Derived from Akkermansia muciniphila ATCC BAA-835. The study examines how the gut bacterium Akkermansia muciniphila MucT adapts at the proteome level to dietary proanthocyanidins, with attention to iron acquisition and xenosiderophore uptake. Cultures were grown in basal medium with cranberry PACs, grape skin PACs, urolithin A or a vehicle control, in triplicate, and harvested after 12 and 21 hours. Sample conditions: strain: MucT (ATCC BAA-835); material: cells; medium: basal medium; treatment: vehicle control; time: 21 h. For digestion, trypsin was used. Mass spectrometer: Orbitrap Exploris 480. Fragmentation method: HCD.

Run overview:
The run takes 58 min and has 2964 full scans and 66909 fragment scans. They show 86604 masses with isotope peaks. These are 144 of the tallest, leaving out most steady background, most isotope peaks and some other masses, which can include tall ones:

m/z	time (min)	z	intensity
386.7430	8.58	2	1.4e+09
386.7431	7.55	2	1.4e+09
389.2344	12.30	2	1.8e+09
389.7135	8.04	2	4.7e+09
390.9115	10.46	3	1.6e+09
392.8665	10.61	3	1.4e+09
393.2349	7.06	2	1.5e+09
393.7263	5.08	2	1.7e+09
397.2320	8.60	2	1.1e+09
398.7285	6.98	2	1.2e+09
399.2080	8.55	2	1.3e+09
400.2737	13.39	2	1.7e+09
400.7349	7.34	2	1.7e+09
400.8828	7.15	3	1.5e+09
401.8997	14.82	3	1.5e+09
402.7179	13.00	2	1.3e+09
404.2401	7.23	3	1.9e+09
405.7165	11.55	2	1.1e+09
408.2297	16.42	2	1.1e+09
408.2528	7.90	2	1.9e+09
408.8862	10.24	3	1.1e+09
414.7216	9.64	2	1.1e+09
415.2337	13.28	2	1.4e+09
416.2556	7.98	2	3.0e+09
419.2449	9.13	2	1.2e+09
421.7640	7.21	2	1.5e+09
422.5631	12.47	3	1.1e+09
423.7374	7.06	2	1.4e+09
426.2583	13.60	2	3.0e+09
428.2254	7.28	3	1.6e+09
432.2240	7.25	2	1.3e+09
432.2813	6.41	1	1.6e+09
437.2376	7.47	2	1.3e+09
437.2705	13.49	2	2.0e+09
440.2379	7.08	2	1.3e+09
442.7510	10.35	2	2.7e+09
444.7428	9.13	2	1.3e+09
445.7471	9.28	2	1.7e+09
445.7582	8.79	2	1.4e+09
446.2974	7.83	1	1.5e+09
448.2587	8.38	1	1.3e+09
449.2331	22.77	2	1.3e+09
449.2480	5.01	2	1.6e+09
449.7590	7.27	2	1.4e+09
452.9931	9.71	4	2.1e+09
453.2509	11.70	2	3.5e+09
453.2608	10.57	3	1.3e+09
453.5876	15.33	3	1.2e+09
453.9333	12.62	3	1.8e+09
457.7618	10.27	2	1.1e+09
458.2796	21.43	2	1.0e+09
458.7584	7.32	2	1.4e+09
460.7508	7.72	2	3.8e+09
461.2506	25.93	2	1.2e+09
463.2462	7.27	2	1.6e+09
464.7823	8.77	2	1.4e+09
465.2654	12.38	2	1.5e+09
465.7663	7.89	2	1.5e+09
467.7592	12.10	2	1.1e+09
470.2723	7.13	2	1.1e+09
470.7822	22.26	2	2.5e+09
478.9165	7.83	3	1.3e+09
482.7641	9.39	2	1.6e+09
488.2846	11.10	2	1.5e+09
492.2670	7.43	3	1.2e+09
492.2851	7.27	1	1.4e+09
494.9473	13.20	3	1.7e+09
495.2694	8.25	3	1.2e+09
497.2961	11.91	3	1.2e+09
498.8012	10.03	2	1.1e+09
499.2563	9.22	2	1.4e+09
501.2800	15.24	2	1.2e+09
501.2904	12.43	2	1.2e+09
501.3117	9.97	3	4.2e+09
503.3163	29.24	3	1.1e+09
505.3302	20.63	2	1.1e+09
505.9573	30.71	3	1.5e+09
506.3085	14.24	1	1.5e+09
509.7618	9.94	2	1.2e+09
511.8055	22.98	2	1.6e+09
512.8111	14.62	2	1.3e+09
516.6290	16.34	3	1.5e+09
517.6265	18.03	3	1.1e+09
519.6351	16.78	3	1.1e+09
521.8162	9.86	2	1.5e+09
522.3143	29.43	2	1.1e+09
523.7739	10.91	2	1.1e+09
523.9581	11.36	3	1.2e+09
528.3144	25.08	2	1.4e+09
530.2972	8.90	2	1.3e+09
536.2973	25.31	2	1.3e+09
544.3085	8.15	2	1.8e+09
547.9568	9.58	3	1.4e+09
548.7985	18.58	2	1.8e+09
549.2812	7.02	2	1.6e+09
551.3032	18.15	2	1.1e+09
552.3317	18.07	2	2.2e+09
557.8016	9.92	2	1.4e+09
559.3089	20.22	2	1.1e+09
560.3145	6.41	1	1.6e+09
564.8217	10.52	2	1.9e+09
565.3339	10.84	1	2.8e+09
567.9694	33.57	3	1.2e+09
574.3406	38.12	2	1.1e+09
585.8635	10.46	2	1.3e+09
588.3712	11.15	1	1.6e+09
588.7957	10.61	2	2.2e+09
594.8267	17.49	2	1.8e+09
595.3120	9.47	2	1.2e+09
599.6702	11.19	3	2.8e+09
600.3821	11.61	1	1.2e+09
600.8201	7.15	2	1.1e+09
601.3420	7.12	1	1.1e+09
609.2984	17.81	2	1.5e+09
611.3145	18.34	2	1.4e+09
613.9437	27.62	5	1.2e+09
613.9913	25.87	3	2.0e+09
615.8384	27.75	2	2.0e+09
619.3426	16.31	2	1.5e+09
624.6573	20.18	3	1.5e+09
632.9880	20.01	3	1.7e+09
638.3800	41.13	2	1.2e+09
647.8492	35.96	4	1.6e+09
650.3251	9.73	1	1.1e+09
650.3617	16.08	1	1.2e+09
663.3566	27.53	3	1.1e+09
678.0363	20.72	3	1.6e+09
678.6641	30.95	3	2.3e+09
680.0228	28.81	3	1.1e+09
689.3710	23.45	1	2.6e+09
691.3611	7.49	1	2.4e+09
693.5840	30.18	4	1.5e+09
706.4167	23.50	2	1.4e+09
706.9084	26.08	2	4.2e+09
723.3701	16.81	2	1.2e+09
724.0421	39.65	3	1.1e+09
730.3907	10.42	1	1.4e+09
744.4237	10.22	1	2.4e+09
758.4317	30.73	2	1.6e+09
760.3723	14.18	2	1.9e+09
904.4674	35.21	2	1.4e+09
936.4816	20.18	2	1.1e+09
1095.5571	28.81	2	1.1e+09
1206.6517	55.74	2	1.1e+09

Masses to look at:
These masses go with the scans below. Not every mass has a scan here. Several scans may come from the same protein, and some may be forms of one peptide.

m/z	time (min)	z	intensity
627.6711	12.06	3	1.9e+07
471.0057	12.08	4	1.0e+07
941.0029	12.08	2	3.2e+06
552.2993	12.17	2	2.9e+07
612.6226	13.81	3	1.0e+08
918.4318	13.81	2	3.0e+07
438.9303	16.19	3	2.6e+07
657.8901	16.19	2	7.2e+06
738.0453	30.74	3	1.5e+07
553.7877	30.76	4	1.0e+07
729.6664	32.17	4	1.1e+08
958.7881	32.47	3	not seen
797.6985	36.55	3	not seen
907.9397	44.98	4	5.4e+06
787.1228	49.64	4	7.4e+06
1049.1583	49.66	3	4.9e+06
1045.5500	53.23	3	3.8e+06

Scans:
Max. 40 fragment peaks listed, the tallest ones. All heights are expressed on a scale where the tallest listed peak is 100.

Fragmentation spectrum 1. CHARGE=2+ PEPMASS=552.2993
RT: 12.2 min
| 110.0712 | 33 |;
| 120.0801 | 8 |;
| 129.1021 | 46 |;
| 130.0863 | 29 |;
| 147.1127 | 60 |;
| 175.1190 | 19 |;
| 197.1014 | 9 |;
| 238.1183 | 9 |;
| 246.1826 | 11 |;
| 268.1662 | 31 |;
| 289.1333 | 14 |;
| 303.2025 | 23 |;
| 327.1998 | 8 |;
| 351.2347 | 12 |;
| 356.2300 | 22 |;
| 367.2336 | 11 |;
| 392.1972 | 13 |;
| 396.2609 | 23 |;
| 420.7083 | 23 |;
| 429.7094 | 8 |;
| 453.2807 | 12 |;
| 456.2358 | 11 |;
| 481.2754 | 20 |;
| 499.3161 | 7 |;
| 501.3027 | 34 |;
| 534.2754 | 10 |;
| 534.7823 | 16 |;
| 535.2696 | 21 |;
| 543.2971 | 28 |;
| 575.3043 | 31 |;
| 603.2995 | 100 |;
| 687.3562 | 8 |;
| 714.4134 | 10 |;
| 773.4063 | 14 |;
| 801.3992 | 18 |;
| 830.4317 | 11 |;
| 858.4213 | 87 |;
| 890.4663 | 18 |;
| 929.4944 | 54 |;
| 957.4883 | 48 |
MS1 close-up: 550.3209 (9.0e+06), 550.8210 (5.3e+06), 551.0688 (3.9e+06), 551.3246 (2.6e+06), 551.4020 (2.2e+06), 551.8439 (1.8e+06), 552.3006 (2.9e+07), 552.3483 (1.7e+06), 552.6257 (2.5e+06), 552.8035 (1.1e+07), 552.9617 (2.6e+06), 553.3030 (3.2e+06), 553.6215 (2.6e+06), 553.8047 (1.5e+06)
Interpreted peaks:
m/z 120.0801: immonium F
m/z 129.1021: y1-H2O
m/z 130.0863: y1-NH3
m/z 147.1127: y1
m/z 197.1014: b2-NH3
m/z 246.1826: y2
m/z 303.2025: y3
m/z 392.1972: b9-H2O++
m/z 420.7083: b10-H2O++
m/z 429.7094: b10++
m/z 456.2358: b6
m/z 501.3027: y5
m/z 543.2971: parent-H2O++
m/z 575.3043: a7
m/z 603.2995: b7
m/z 773.4063: a9
m/z 801.3992: b9
m/z 830.4317: a10
m/z 858.4213: b10
m/z 890.4663: y10
m/z 929.4944: a11
m/z 957.4883: b11
ID: GRGGAGFPTGVK
Confidence: strong, 90%
Protein: NADH dehydrogenase (Quinone) (Amuc_1612, B2ULY8)

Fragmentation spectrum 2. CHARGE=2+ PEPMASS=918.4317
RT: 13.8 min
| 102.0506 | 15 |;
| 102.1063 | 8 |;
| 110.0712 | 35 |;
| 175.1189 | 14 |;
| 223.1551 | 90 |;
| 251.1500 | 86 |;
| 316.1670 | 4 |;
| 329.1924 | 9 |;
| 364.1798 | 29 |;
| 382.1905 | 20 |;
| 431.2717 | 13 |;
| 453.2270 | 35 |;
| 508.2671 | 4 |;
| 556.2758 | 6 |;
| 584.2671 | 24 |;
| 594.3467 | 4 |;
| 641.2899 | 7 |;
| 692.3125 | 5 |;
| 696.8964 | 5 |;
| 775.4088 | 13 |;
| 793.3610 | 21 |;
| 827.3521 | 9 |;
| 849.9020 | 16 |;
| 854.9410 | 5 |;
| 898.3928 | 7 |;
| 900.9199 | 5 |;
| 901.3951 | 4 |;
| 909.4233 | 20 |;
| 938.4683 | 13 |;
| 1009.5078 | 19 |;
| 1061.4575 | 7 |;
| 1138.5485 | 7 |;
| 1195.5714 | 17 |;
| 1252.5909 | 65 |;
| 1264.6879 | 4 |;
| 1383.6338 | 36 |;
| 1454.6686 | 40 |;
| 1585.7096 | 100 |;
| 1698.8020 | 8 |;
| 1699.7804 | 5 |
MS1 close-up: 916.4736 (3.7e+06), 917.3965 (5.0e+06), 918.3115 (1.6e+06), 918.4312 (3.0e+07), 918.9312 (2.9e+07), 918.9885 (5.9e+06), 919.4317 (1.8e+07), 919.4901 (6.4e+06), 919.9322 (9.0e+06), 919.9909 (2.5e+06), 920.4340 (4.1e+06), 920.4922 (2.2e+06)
Interpreted peaks:
m/z 110.0712: immonium H
m/z 175.1189: y1
m/z 223.1551: a2
m/z 251.1500: b2
m/z 316.1670: internal-IMA
m/z 364.1798: b3-H2O
m/z 382.1905: b3
m/z 431.2717: y4
m/z 453.2270: b4
m/z 556.2758: a5
m/z 584.2671: b5
m/z 641.2899: b6
m/z 692.3125: y13++
m/z 775.4088: y7
m/z 793.3610: y15++
m/z 827.3521: b8
m/z 849.9020: y16++
m/z 898.3928: b9
m/z 909.4233: parent-H2O++
m/z 938.4683: y8
m/z 1009.5078: y9
m/z 1061.4575: b10
m/z 1138.5485: y10
m/z 1195.5714: y11
m/z 1252.5909: y12
m/z 1383.6338: y13
m/z 1454.6686: y14
m/z 1585.7096: y15
m/z 1698.8020: y16
ID: HIMAMGGEAYSQEGAKR
Confidence: very strong, 99%
Protein: NADH dehydrogenase (Quinone) (Amuc_1612, B2ULY8)

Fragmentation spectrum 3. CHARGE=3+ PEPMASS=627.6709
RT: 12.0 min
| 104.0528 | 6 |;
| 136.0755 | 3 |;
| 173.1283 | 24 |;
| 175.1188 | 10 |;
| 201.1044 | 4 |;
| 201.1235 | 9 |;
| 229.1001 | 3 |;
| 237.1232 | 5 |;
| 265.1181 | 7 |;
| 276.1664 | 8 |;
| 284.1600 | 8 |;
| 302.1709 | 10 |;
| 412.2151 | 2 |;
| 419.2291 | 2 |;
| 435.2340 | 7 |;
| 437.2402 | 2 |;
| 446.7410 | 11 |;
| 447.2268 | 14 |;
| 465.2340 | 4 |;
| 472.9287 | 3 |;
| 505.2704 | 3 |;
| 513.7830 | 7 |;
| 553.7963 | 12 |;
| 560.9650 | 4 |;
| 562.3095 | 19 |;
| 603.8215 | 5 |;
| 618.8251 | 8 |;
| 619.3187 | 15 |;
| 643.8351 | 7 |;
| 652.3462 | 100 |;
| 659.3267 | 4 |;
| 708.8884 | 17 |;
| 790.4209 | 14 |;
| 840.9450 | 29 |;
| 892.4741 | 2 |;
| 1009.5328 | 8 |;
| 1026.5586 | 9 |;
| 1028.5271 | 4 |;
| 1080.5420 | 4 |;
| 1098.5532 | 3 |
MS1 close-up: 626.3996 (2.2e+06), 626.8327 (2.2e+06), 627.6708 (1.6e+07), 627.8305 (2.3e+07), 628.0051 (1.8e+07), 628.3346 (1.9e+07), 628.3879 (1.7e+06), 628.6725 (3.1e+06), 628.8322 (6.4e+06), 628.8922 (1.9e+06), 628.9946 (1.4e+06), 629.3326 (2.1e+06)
Interpreted peaks:
m/z 136.0755: immonium Y
m/z 173.1283: a2
m/z 175.1188: y1
m/z 201.1235: b2
m/z 237.1232: internal-TY-CO
m/z 265.1181: internal-TY
m/z 276.1664: y2
m/z 284.1600: b3-H2O
m/z 302.1709: b3
m/z 437.2402: a4
m/z 446.7410: y7++
m/z 447.2268: b4-H2O
m/z 465.2340: b4
m/z 560.9650: y14+++
m/z 603.8215: y10++
m/z 643.8351: y11-NH3++
m/z 652.3462: y11++
m/z 708.8884: y12++
m/z 790.4209: y13++
m/z 840.9450: y14++
m/z 892.4741: y7
ID: SITYLPGKEPHPRETR
Confidence: very strong, 99%
Protein: NADH dehydrogenase (Quinone) (Amuc_1612, B2ULY8)

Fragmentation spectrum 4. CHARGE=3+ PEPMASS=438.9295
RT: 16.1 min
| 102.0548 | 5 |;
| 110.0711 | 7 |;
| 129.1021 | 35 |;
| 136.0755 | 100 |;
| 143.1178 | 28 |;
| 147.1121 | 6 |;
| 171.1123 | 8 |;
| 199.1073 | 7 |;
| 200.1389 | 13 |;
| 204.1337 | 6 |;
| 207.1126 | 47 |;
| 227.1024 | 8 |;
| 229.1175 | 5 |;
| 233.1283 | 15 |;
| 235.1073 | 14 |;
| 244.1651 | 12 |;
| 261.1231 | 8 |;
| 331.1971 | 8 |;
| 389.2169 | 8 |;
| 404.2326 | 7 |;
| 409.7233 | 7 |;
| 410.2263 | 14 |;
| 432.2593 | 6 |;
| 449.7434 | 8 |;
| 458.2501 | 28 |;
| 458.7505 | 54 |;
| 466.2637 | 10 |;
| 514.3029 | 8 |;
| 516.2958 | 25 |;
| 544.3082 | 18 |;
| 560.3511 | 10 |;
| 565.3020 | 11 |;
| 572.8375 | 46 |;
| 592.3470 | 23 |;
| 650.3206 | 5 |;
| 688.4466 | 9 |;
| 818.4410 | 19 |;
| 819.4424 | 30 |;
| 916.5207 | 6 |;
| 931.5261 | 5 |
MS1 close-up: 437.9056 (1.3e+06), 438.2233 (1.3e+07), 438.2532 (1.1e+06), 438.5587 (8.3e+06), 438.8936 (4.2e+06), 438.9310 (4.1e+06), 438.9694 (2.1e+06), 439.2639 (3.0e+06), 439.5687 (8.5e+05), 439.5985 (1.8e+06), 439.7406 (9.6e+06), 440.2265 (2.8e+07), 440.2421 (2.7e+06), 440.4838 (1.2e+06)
Interpreted peaks:
m/z 102.0548: immonium E
m/z 143.1178: a2
m/z 171.1123: b2
m/z 432.2593: y4
m/z 516.2958: y9++
m/z 560.3511: y5
m/z 572.8375: y10++
m/z 688.4466: y6
ID: AVIDEVKKSGLR
Confidence: very strong, 99%
Protein: NADH dehydrogenase (Quinone) (Amuc_1612, B2ULY8)

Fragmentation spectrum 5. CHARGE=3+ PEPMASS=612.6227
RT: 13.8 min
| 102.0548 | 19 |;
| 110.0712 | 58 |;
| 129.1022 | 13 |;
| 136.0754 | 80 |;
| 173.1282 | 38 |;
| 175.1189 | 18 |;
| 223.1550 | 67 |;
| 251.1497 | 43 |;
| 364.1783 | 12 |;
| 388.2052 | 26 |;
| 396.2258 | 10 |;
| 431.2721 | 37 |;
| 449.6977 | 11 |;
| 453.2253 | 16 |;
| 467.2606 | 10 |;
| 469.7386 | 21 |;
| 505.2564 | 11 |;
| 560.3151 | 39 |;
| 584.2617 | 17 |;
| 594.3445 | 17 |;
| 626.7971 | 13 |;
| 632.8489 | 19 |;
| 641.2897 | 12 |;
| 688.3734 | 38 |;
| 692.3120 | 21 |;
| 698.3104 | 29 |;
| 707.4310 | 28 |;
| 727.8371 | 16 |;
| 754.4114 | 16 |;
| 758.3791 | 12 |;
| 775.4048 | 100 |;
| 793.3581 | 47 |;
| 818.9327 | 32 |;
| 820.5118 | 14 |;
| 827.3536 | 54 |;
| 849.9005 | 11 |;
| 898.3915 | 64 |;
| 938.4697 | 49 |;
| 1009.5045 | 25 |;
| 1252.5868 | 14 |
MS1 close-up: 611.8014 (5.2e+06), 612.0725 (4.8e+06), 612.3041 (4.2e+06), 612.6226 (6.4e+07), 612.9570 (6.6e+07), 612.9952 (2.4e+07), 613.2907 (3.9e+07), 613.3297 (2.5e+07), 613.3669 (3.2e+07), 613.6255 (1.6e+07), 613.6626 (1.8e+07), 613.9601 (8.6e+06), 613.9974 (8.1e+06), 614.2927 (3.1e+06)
The same neutral mass as scan 2, in a different charge state and at about the same time. The peaks in common include that scan's y1, y4, y7, y8, y9, y12, y15++ and y16++.
Interpreted peaks:
m/z 102.0548: immonium E
m/z 110.0712: immonium H
m/z 136.0754: immonium Y
m/z 175.1189: y1
m/z 223.1550: a2
m/z 251.1497: b2
m/z 364.1783: b3-H2O
m/z 388.2052: y7++
m/z 431.2721: y4
m/z 449.6977: b9++
m/z 453.2253: b4
m/z 469.7386: y8++
m/z 505.2564: y9++
m/z 560.3151: y5
m/z 584.2617: b5
m/z 626.7971: y12++
m/z 641.2897: b6
m/z 688.3734: y6
m/z 698.3104: b7
m/z 727.8371: y14++
m/z 758.3791: y7-NH3
m/z 775.4048: y7
m/z 793.3581: y15++
m/z 827.3536: b8
m/z 849.9005: y16++
m/z 898.3915: b9
m/z 938.4697: y8
m/z 1009.5045: y9
m/z 1252.5868: y12
ID: HIMAMGGEAYSQEGAKR
Confidence: very strong, 99%
Protein: NADH dehydrogenase (Quinone) (Amuc_1612, B2ULY8)

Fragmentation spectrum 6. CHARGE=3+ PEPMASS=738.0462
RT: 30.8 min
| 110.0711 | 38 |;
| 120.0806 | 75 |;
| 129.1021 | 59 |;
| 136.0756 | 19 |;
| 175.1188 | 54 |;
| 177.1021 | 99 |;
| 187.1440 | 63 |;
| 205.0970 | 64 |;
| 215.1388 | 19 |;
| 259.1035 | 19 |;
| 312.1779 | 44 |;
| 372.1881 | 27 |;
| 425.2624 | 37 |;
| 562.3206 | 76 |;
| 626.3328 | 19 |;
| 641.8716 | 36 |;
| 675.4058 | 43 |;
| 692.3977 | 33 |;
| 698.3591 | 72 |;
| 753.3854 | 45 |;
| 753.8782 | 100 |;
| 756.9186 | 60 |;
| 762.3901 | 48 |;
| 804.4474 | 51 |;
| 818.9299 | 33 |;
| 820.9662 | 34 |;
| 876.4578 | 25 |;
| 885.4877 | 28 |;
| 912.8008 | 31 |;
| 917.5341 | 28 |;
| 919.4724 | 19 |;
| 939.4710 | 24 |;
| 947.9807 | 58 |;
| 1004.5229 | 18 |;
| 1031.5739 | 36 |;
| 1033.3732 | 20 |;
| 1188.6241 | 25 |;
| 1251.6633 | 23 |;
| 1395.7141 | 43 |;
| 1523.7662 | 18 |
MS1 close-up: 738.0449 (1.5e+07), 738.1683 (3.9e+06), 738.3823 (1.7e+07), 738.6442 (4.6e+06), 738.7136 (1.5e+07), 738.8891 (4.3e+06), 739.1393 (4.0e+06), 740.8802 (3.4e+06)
Interpreted peaks:
m/z 110.0711: immonium H
m/z 120.0806: immonium F
m/z 136.0756: immonium Y
m/z 175.1188: y1
m/z 177.1021: a2
m/z 205.0970: b2
m/z 259.1035: internal-GSN
m/z 312.1779: y2
m/z 372.1881: internal-LGSN
m/z 425.2624: y3
m/z 562.3206: y4
m/z 626.3328: y10++
m/z 675.4058: y5
m/z 698.3591: y12++
m/z 753.3854: y13-H2O++
m/z 753.8782: y13-NH3++
m/z 762.3901: y13++
m/z 804.4474: y6
m/z 818.9299: y14++
m/z 917.5341: y7
m/z 919.4724: y16++
m/z 939.4710: y17-NH3++
m/z 947.9807: y17++
m/z 1004.5229: y18++
m/z 1031.5739: y8
m/z 1251.6633: y10
m/z 1395.7141: y12
m/z 1523.7662: y13
ID: GFLGSNIQGSGYNLEIHLHR
Confidence: very strong, 99%
Protein: NADH dehydrogenase (Quinone) (Amuc_1612, B2ULY8)

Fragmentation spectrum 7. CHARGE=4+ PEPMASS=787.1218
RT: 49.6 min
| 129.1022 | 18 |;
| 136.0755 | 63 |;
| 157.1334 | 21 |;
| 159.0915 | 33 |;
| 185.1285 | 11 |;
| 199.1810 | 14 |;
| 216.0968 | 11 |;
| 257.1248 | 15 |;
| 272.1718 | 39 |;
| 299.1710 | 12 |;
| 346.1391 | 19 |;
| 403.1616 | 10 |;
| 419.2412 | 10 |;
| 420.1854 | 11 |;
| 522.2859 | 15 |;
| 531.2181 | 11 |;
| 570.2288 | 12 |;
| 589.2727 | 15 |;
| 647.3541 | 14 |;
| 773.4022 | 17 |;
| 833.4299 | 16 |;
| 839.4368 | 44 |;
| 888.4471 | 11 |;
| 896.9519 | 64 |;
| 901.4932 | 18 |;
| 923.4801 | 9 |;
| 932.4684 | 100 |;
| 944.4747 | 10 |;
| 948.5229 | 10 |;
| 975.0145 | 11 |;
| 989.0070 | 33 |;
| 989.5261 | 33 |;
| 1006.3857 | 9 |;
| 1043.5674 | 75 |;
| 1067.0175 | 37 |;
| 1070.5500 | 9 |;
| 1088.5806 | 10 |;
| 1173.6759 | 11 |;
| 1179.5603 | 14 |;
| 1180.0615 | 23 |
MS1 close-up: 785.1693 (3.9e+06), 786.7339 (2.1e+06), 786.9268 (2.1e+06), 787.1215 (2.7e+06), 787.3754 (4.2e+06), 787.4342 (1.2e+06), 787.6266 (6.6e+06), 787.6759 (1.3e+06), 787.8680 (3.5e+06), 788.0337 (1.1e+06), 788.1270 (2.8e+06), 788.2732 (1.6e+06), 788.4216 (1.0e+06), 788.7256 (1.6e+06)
Interpreted peaks:
m/z 136.0755: immonium Y
m/z 157.1334: internal-LA-CO
m/z 159.0915: immonium W
m/z 185.1285: internal-LA
m/z 216.0968: internal-NT
m/z 272.1718: y2
m/z 570.2288: b5-H2O
m/z 589.2727: y5
m/z 773.4022: y7
m/z 839.4368: y15++
m/z 888.4471: y16-NH3++
m/z 896.9519: y16++
m/z 901.4932: y8
m/z 932.4684: y17++
m/z 989.0070: y18++
m/z 1006.3857: b9
m/z 1070.5500: y19++
m/z 1179.5603: y21++
m/z 1180.0615: y21++ M+1
ID: EGWNTSIDCYLADGGYEELKKALGMEPR
Confidence: strong, 90%
Protein: NADH dehydrogenase (Quinone) (Amuc_1612, B2ULY8)

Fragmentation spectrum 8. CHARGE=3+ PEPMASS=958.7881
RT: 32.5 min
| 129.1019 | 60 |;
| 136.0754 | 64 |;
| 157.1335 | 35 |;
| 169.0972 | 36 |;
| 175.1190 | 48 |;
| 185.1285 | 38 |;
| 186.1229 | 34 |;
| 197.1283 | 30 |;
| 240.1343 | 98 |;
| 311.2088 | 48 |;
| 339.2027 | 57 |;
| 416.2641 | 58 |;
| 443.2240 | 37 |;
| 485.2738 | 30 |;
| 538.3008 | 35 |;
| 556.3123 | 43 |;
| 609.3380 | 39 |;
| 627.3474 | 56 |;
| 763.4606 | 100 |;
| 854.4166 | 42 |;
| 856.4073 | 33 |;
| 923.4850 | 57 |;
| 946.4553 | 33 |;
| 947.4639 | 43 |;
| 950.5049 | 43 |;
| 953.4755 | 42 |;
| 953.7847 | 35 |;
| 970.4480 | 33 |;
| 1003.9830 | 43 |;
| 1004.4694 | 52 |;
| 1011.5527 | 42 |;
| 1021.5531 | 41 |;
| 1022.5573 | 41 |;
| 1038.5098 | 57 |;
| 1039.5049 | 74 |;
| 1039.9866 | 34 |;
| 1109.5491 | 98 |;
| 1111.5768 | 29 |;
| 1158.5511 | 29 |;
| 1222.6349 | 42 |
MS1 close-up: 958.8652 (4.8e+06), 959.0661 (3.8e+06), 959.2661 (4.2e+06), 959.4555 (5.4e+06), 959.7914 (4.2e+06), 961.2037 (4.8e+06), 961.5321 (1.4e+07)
Interpreted peaks:
m/z 129.1019: y1-H2O
m/z 136.0754: immonium Y
m/z 186.1229: a2
m/z 856.4073: b7
m/z 923.4850: y8
m/z 970.4480: b8
m/z 1038.5098: y9
m/z 1039.5049: y9 M+1
m/z 1109.5491: y10
m/z 1222.6349: y11
ID: NVNREGWNTSIDCYLADGGYEELKK
Confidence: strong, 90%
Protein: NADH dehydrogenase (Quinone) (Amuc_1612, B2ULY8)

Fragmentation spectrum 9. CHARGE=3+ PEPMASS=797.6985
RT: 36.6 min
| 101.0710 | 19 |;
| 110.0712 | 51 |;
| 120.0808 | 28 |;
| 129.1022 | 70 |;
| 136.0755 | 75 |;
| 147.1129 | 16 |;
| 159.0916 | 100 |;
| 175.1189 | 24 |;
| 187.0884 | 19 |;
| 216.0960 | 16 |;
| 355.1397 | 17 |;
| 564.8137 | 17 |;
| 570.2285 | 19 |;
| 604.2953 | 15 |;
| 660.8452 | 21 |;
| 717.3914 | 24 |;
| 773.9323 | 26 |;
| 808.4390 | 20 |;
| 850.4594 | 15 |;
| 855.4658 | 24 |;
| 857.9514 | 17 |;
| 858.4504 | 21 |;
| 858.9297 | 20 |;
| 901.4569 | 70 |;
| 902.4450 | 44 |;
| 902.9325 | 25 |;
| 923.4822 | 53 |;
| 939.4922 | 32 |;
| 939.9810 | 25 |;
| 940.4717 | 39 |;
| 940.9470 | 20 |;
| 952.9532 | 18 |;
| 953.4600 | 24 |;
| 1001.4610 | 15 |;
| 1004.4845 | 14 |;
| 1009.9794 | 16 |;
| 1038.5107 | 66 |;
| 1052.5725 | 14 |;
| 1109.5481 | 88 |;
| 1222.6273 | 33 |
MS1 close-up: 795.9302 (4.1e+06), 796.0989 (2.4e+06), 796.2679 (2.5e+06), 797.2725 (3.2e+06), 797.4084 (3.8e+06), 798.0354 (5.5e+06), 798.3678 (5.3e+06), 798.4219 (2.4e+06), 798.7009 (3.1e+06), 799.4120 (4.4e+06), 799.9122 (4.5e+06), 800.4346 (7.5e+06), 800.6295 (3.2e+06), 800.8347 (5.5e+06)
Relative to scan 8, the neutral mass is about 483.27 Da lighter. Shared peaks include scan 8's y8, y9, y10 and y11.
Interpreted peaks:
m/z 129.1022: y1-H2O
m/z 136.0755: immonium Y
m/z 147.1129: y1
m/z 159.0916: immonium W
m/z 216.0960: internal-NT
m/z 355.1397: b3-H2O
m/z 570.2285: b5-H2O
m/z 923.4822: y8
m/z 952.9532: y17++
m/z 953.4600: y17++ M+1
m/z 1001.4610: y18-NH3++
m/z 1009.9794: y18++
m/z 1038.5107: y9
m/z 1109.5481: y10
m/z 1222.6273: y11
ID: EGWNTSIDCYLADGGYEELKK
Confidence: strong, 90%
Protein: NADH dehydrogenase (Quinone) (Amuc_1612, B2ULY8)

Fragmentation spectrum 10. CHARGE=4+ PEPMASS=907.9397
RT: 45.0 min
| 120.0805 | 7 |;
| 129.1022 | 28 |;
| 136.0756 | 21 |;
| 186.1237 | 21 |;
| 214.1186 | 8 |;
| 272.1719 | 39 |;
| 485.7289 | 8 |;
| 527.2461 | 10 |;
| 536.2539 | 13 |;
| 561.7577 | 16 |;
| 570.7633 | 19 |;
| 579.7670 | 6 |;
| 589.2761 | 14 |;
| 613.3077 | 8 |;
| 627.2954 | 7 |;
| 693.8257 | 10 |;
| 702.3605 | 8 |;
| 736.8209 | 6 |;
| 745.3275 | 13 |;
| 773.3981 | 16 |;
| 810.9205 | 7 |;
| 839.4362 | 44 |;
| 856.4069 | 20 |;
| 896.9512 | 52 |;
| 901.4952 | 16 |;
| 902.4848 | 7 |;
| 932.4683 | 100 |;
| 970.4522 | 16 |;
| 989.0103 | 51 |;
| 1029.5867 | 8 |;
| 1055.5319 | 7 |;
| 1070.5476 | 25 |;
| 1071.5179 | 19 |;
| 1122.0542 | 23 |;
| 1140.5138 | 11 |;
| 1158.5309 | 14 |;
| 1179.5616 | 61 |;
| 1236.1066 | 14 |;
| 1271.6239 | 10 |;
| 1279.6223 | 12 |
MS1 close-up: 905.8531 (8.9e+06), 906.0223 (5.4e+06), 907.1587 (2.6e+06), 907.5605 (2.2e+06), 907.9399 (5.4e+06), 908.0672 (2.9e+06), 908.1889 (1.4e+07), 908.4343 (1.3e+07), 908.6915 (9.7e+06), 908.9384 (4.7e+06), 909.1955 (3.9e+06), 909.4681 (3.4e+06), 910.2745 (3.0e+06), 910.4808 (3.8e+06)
Relative to scan 7, this peptide measures about 483.27 Da heavier. Recurring here: that scan's y7, y8, y15++, y16++, y17++, y18++, y19++ and y21++.
Interpreted peaks:
m/z 136.0756: immonium Y
m/z 186.1237: a2
m/z 214.1186: b2
m/z 272.1719: y2
m/z 485.7289: b8++
m/z 527.2461: b9-H2O++
m/z 536.2539: b9++
m/z 570.7633: b10-H2O++
m/z 579.7670: b10++
m/z 589.2761: y5
m/z 613.3077: b5
m/z 693.8257: b12++
m/z 702.3605: y6
m/z 736.8209: b13-NH3++
m/z 745.3275: b13++
m/z 773.3981: y7
m/z 810.9205: y14++
m/z 839.4362: y15++
m/z 856.4069: b7
m/z 896.9512: y16++
m/z 901.4952: y8
m/z 932.4683: y17++
m/z 970.4522: b8
m/z 989.0103: y18++
m/z 1029.5867: y9
m/z 1070.5476: y19++
m/z 1122.0542: y20++
m/z 1140.5138: b10-H2O
m/z 1158.5309: b10
m/z 1179.5616: y21++
m/z 1236.1066: y22++
m/z 1271.6239: b11
m/z 1279.6223: y23++
ID: NVNREGWNTSIDCYLADGGYEELKKALGMEPR
Confidence: very strong, 99%
Protein: NADH dehydrogenase (Quinone) (Amuc_1612, B2ULY8)

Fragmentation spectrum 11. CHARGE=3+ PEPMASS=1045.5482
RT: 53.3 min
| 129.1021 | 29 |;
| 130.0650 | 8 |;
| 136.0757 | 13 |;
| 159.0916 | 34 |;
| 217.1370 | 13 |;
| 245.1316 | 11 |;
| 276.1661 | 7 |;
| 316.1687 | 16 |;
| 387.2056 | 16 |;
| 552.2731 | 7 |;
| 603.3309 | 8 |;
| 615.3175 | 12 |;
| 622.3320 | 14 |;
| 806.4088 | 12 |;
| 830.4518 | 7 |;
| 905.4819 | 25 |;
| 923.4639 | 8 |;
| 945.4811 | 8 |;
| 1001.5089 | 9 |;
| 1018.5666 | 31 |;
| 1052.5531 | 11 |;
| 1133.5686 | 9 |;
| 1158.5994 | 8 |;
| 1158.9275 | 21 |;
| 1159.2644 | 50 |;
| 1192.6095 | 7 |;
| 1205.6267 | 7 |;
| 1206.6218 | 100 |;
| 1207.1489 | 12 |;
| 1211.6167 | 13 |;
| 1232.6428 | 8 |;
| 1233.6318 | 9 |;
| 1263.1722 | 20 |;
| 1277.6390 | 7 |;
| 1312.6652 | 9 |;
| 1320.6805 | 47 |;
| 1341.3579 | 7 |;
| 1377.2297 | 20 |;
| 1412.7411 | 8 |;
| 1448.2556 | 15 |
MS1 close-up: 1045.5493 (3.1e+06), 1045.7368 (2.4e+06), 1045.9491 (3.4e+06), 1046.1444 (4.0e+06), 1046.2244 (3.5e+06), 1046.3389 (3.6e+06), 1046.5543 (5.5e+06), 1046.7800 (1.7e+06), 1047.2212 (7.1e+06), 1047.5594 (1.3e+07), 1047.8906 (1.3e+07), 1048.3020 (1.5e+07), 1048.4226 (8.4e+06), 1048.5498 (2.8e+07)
Interpreted peaks:
m/z 129.1021: y1-H2O
m/z 136.0757: immonium Y
m/z 806.4088: y7
m/z 905.4819: y8
m/z 1001.5089: y9-H2O
m/z 1133.5686: y10
m/z 1232.6428: y11
m/z 1320.6805: b25-H2O++
ID: IKPPYFPAAIGLYGCPTIVNNVESLCQVK
Confidence: weak, 60%
Protein: NADH dehydrogenase (Quinone) (Amuc_1612, B2ULY8), if the peptide is right

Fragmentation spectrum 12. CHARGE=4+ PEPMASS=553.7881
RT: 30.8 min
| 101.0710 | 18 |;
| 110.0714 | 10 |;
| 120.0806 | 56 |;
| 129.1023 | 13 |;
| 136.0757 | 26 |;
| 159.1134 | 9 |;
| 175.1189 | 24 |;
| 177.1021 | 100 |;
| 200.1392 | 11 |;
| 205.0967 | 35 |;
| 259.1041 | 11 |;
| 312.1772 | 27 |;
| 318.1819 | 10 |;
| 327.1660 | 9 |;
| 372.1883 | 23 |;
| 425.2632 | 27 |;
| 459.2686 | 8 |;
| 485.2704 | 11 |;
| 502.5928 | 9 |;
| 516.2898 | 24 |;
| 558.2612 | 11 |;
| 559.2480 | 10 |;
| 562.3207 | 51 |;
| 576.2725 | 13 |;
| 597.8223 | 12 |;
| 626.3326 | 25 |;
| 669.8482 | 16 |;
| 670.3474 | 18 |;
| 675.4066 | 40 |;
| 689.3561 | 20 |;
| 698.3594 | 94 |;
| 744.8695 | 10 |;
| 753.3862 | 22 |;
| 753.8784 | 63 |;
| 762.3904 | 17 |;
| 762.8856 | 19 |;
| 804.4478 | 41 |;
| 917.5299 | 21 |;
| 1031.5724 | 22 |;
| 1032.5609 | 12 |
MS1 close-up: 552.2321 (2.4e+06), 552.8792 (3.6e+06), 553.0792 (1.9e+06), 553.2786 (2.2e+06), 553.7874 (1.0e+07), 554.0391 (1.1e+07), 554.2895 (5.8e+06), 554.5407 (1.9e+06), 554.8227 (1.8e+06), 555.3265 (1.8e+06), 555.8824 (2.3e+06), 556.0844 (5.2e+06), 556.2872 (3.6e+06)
Same neutral mass as scan 6, in a different charge state and at about the same time. Recurring here: that scan's y4, y5, y6, y7, y8, y10++, y12++ and y13++.
Interpreted peaks:
m/z 101.0710: immonium Q
m/z 110.0714: immonium H
m/z 120.0806: immonium F
m/z 136.0757: immonium Y
m/z 175.1189: y1
m/z 177.1021: a2
m/z 205.0967: b2
m/z 259.1041: internal-GSN
m/z 312.1772: y2
m/z 318.1819: b3
m/z 372.1883: internal-LGSN
m/z 425.2632: y3
m/z 459.2686: y7++
m/z 516.2898: y8++
m/z 558.2612: b6-H2O
m/z 559.2480: b6-NH3
m/z 562.3207: y4
m/z 576.2725: b6
m/z 597.8223: y9++
m/z 626.3326: y10++
m/z 669.8482: y11++
m/z 670.3474: y11++ M+1
m/z 675.4066: y5
m/z 689.3561: b7
m/z 698.3594: y12++
m/z 753.3862: y13-H2O++
m/z 753.8784: y13-NH3++
m/z 762.3904: y13++
m/z 762.8856: y13++ M+1
m/z 804.4478: y6
m/z 917.5299: y7
m/z 1031.5724: y8
ID: GFLGSNIQGSGYNLEIHLHR
Confidence: very strong, 99%
Protein: NADH dehydrogenase (Quinone) (Amuc_1612, B2ULY8)

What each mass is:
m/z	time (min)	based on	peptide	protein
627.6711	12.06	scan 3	SITYLPGKEPHPRETR	NADH dehydrogenase (Quinone) (B2ULY8)
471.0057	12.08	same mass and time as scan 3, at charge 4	SITYLPGKEPHPRETR	NADH dehydrogenase (Quinone) (B2ULY8)
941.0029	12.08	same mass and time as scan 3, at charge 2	SITYLPGKEPHPRETR	NADH dehydrogenase (Quinone) (B2ULY8)
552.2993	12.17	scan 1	GRGGAGFPTGVK	NADH dehydrogenase (Quinone) (B2ULY8)
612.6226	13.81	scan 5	HIMAMGGEAYSQEGAKR	NADH dehydrogenase (Quinone) (B2ULY8)
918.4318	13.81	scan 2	HIMAMGGEAYSQEGAKR	NADH dehydrogenase (Quinone) (B2ULY8)
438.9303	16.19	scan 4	AVIDEVKKSGLR	NADH dehydrogenase (Quinone) (B2ULY8)
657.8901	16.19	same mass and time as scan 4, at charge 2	AVIDEVKKSGLR	NADH dehydrogenase (Quinone) (B2ULY8)
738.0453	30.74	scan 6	GFLGSNIQGSGYNLEIHLHR	NADH dehydrogenase (Quinone) (B2ULY8)
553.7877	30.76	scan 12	GFLGSNIQGSGYNLEIHLHR	NADH dehydrogenase (Quinone) (B2ULY8)
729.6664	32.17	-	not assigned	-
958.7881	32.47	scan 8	NVNREGWNTSIDCYLADGGYEELKK	NADH dehydrogenase (Quinone) (B2ULY8)
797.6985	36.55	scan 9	EGWNTSIDCYLADGGYEELKK	NADH dehydrogenase (Quinone) (B2ULY8)
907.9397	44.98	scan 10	NVNREGWNTSIDCYLADGGYEELKKALGMEPR	NADH dehydrogenase (Quinone) (B2ULY8)
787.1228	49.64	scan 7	EGWNTSIDCYLADGGYEELKKALGMEPR	NADH dehydrogenase (Quinone) (B2ULY8)
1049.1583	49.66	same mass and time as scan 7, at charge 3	EGWNTSIDCYLADGGYEELKKALGMEPR	NADH dehydrogenase (Quinone) (B2ULY8)
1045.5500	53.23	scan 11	IKPPYFPAAIGLYGCPTIVNNVESLCQVK (uncertain)	NADH dehydrogenase (Quinone) (B2ULY8), if the peptide is right

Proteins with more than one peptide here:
- Scans 1, 2, 3, 4, 5, 6, 7, 8, 9, 10 and 12: 9 peptides of NADH dehydrogenase (Quinone) (Amuc_1612, B2ULY8). These scans cover residues 2-17, 22-77, 158-177 and 232-248 of its 466 residues. Scan 11 may belong here too.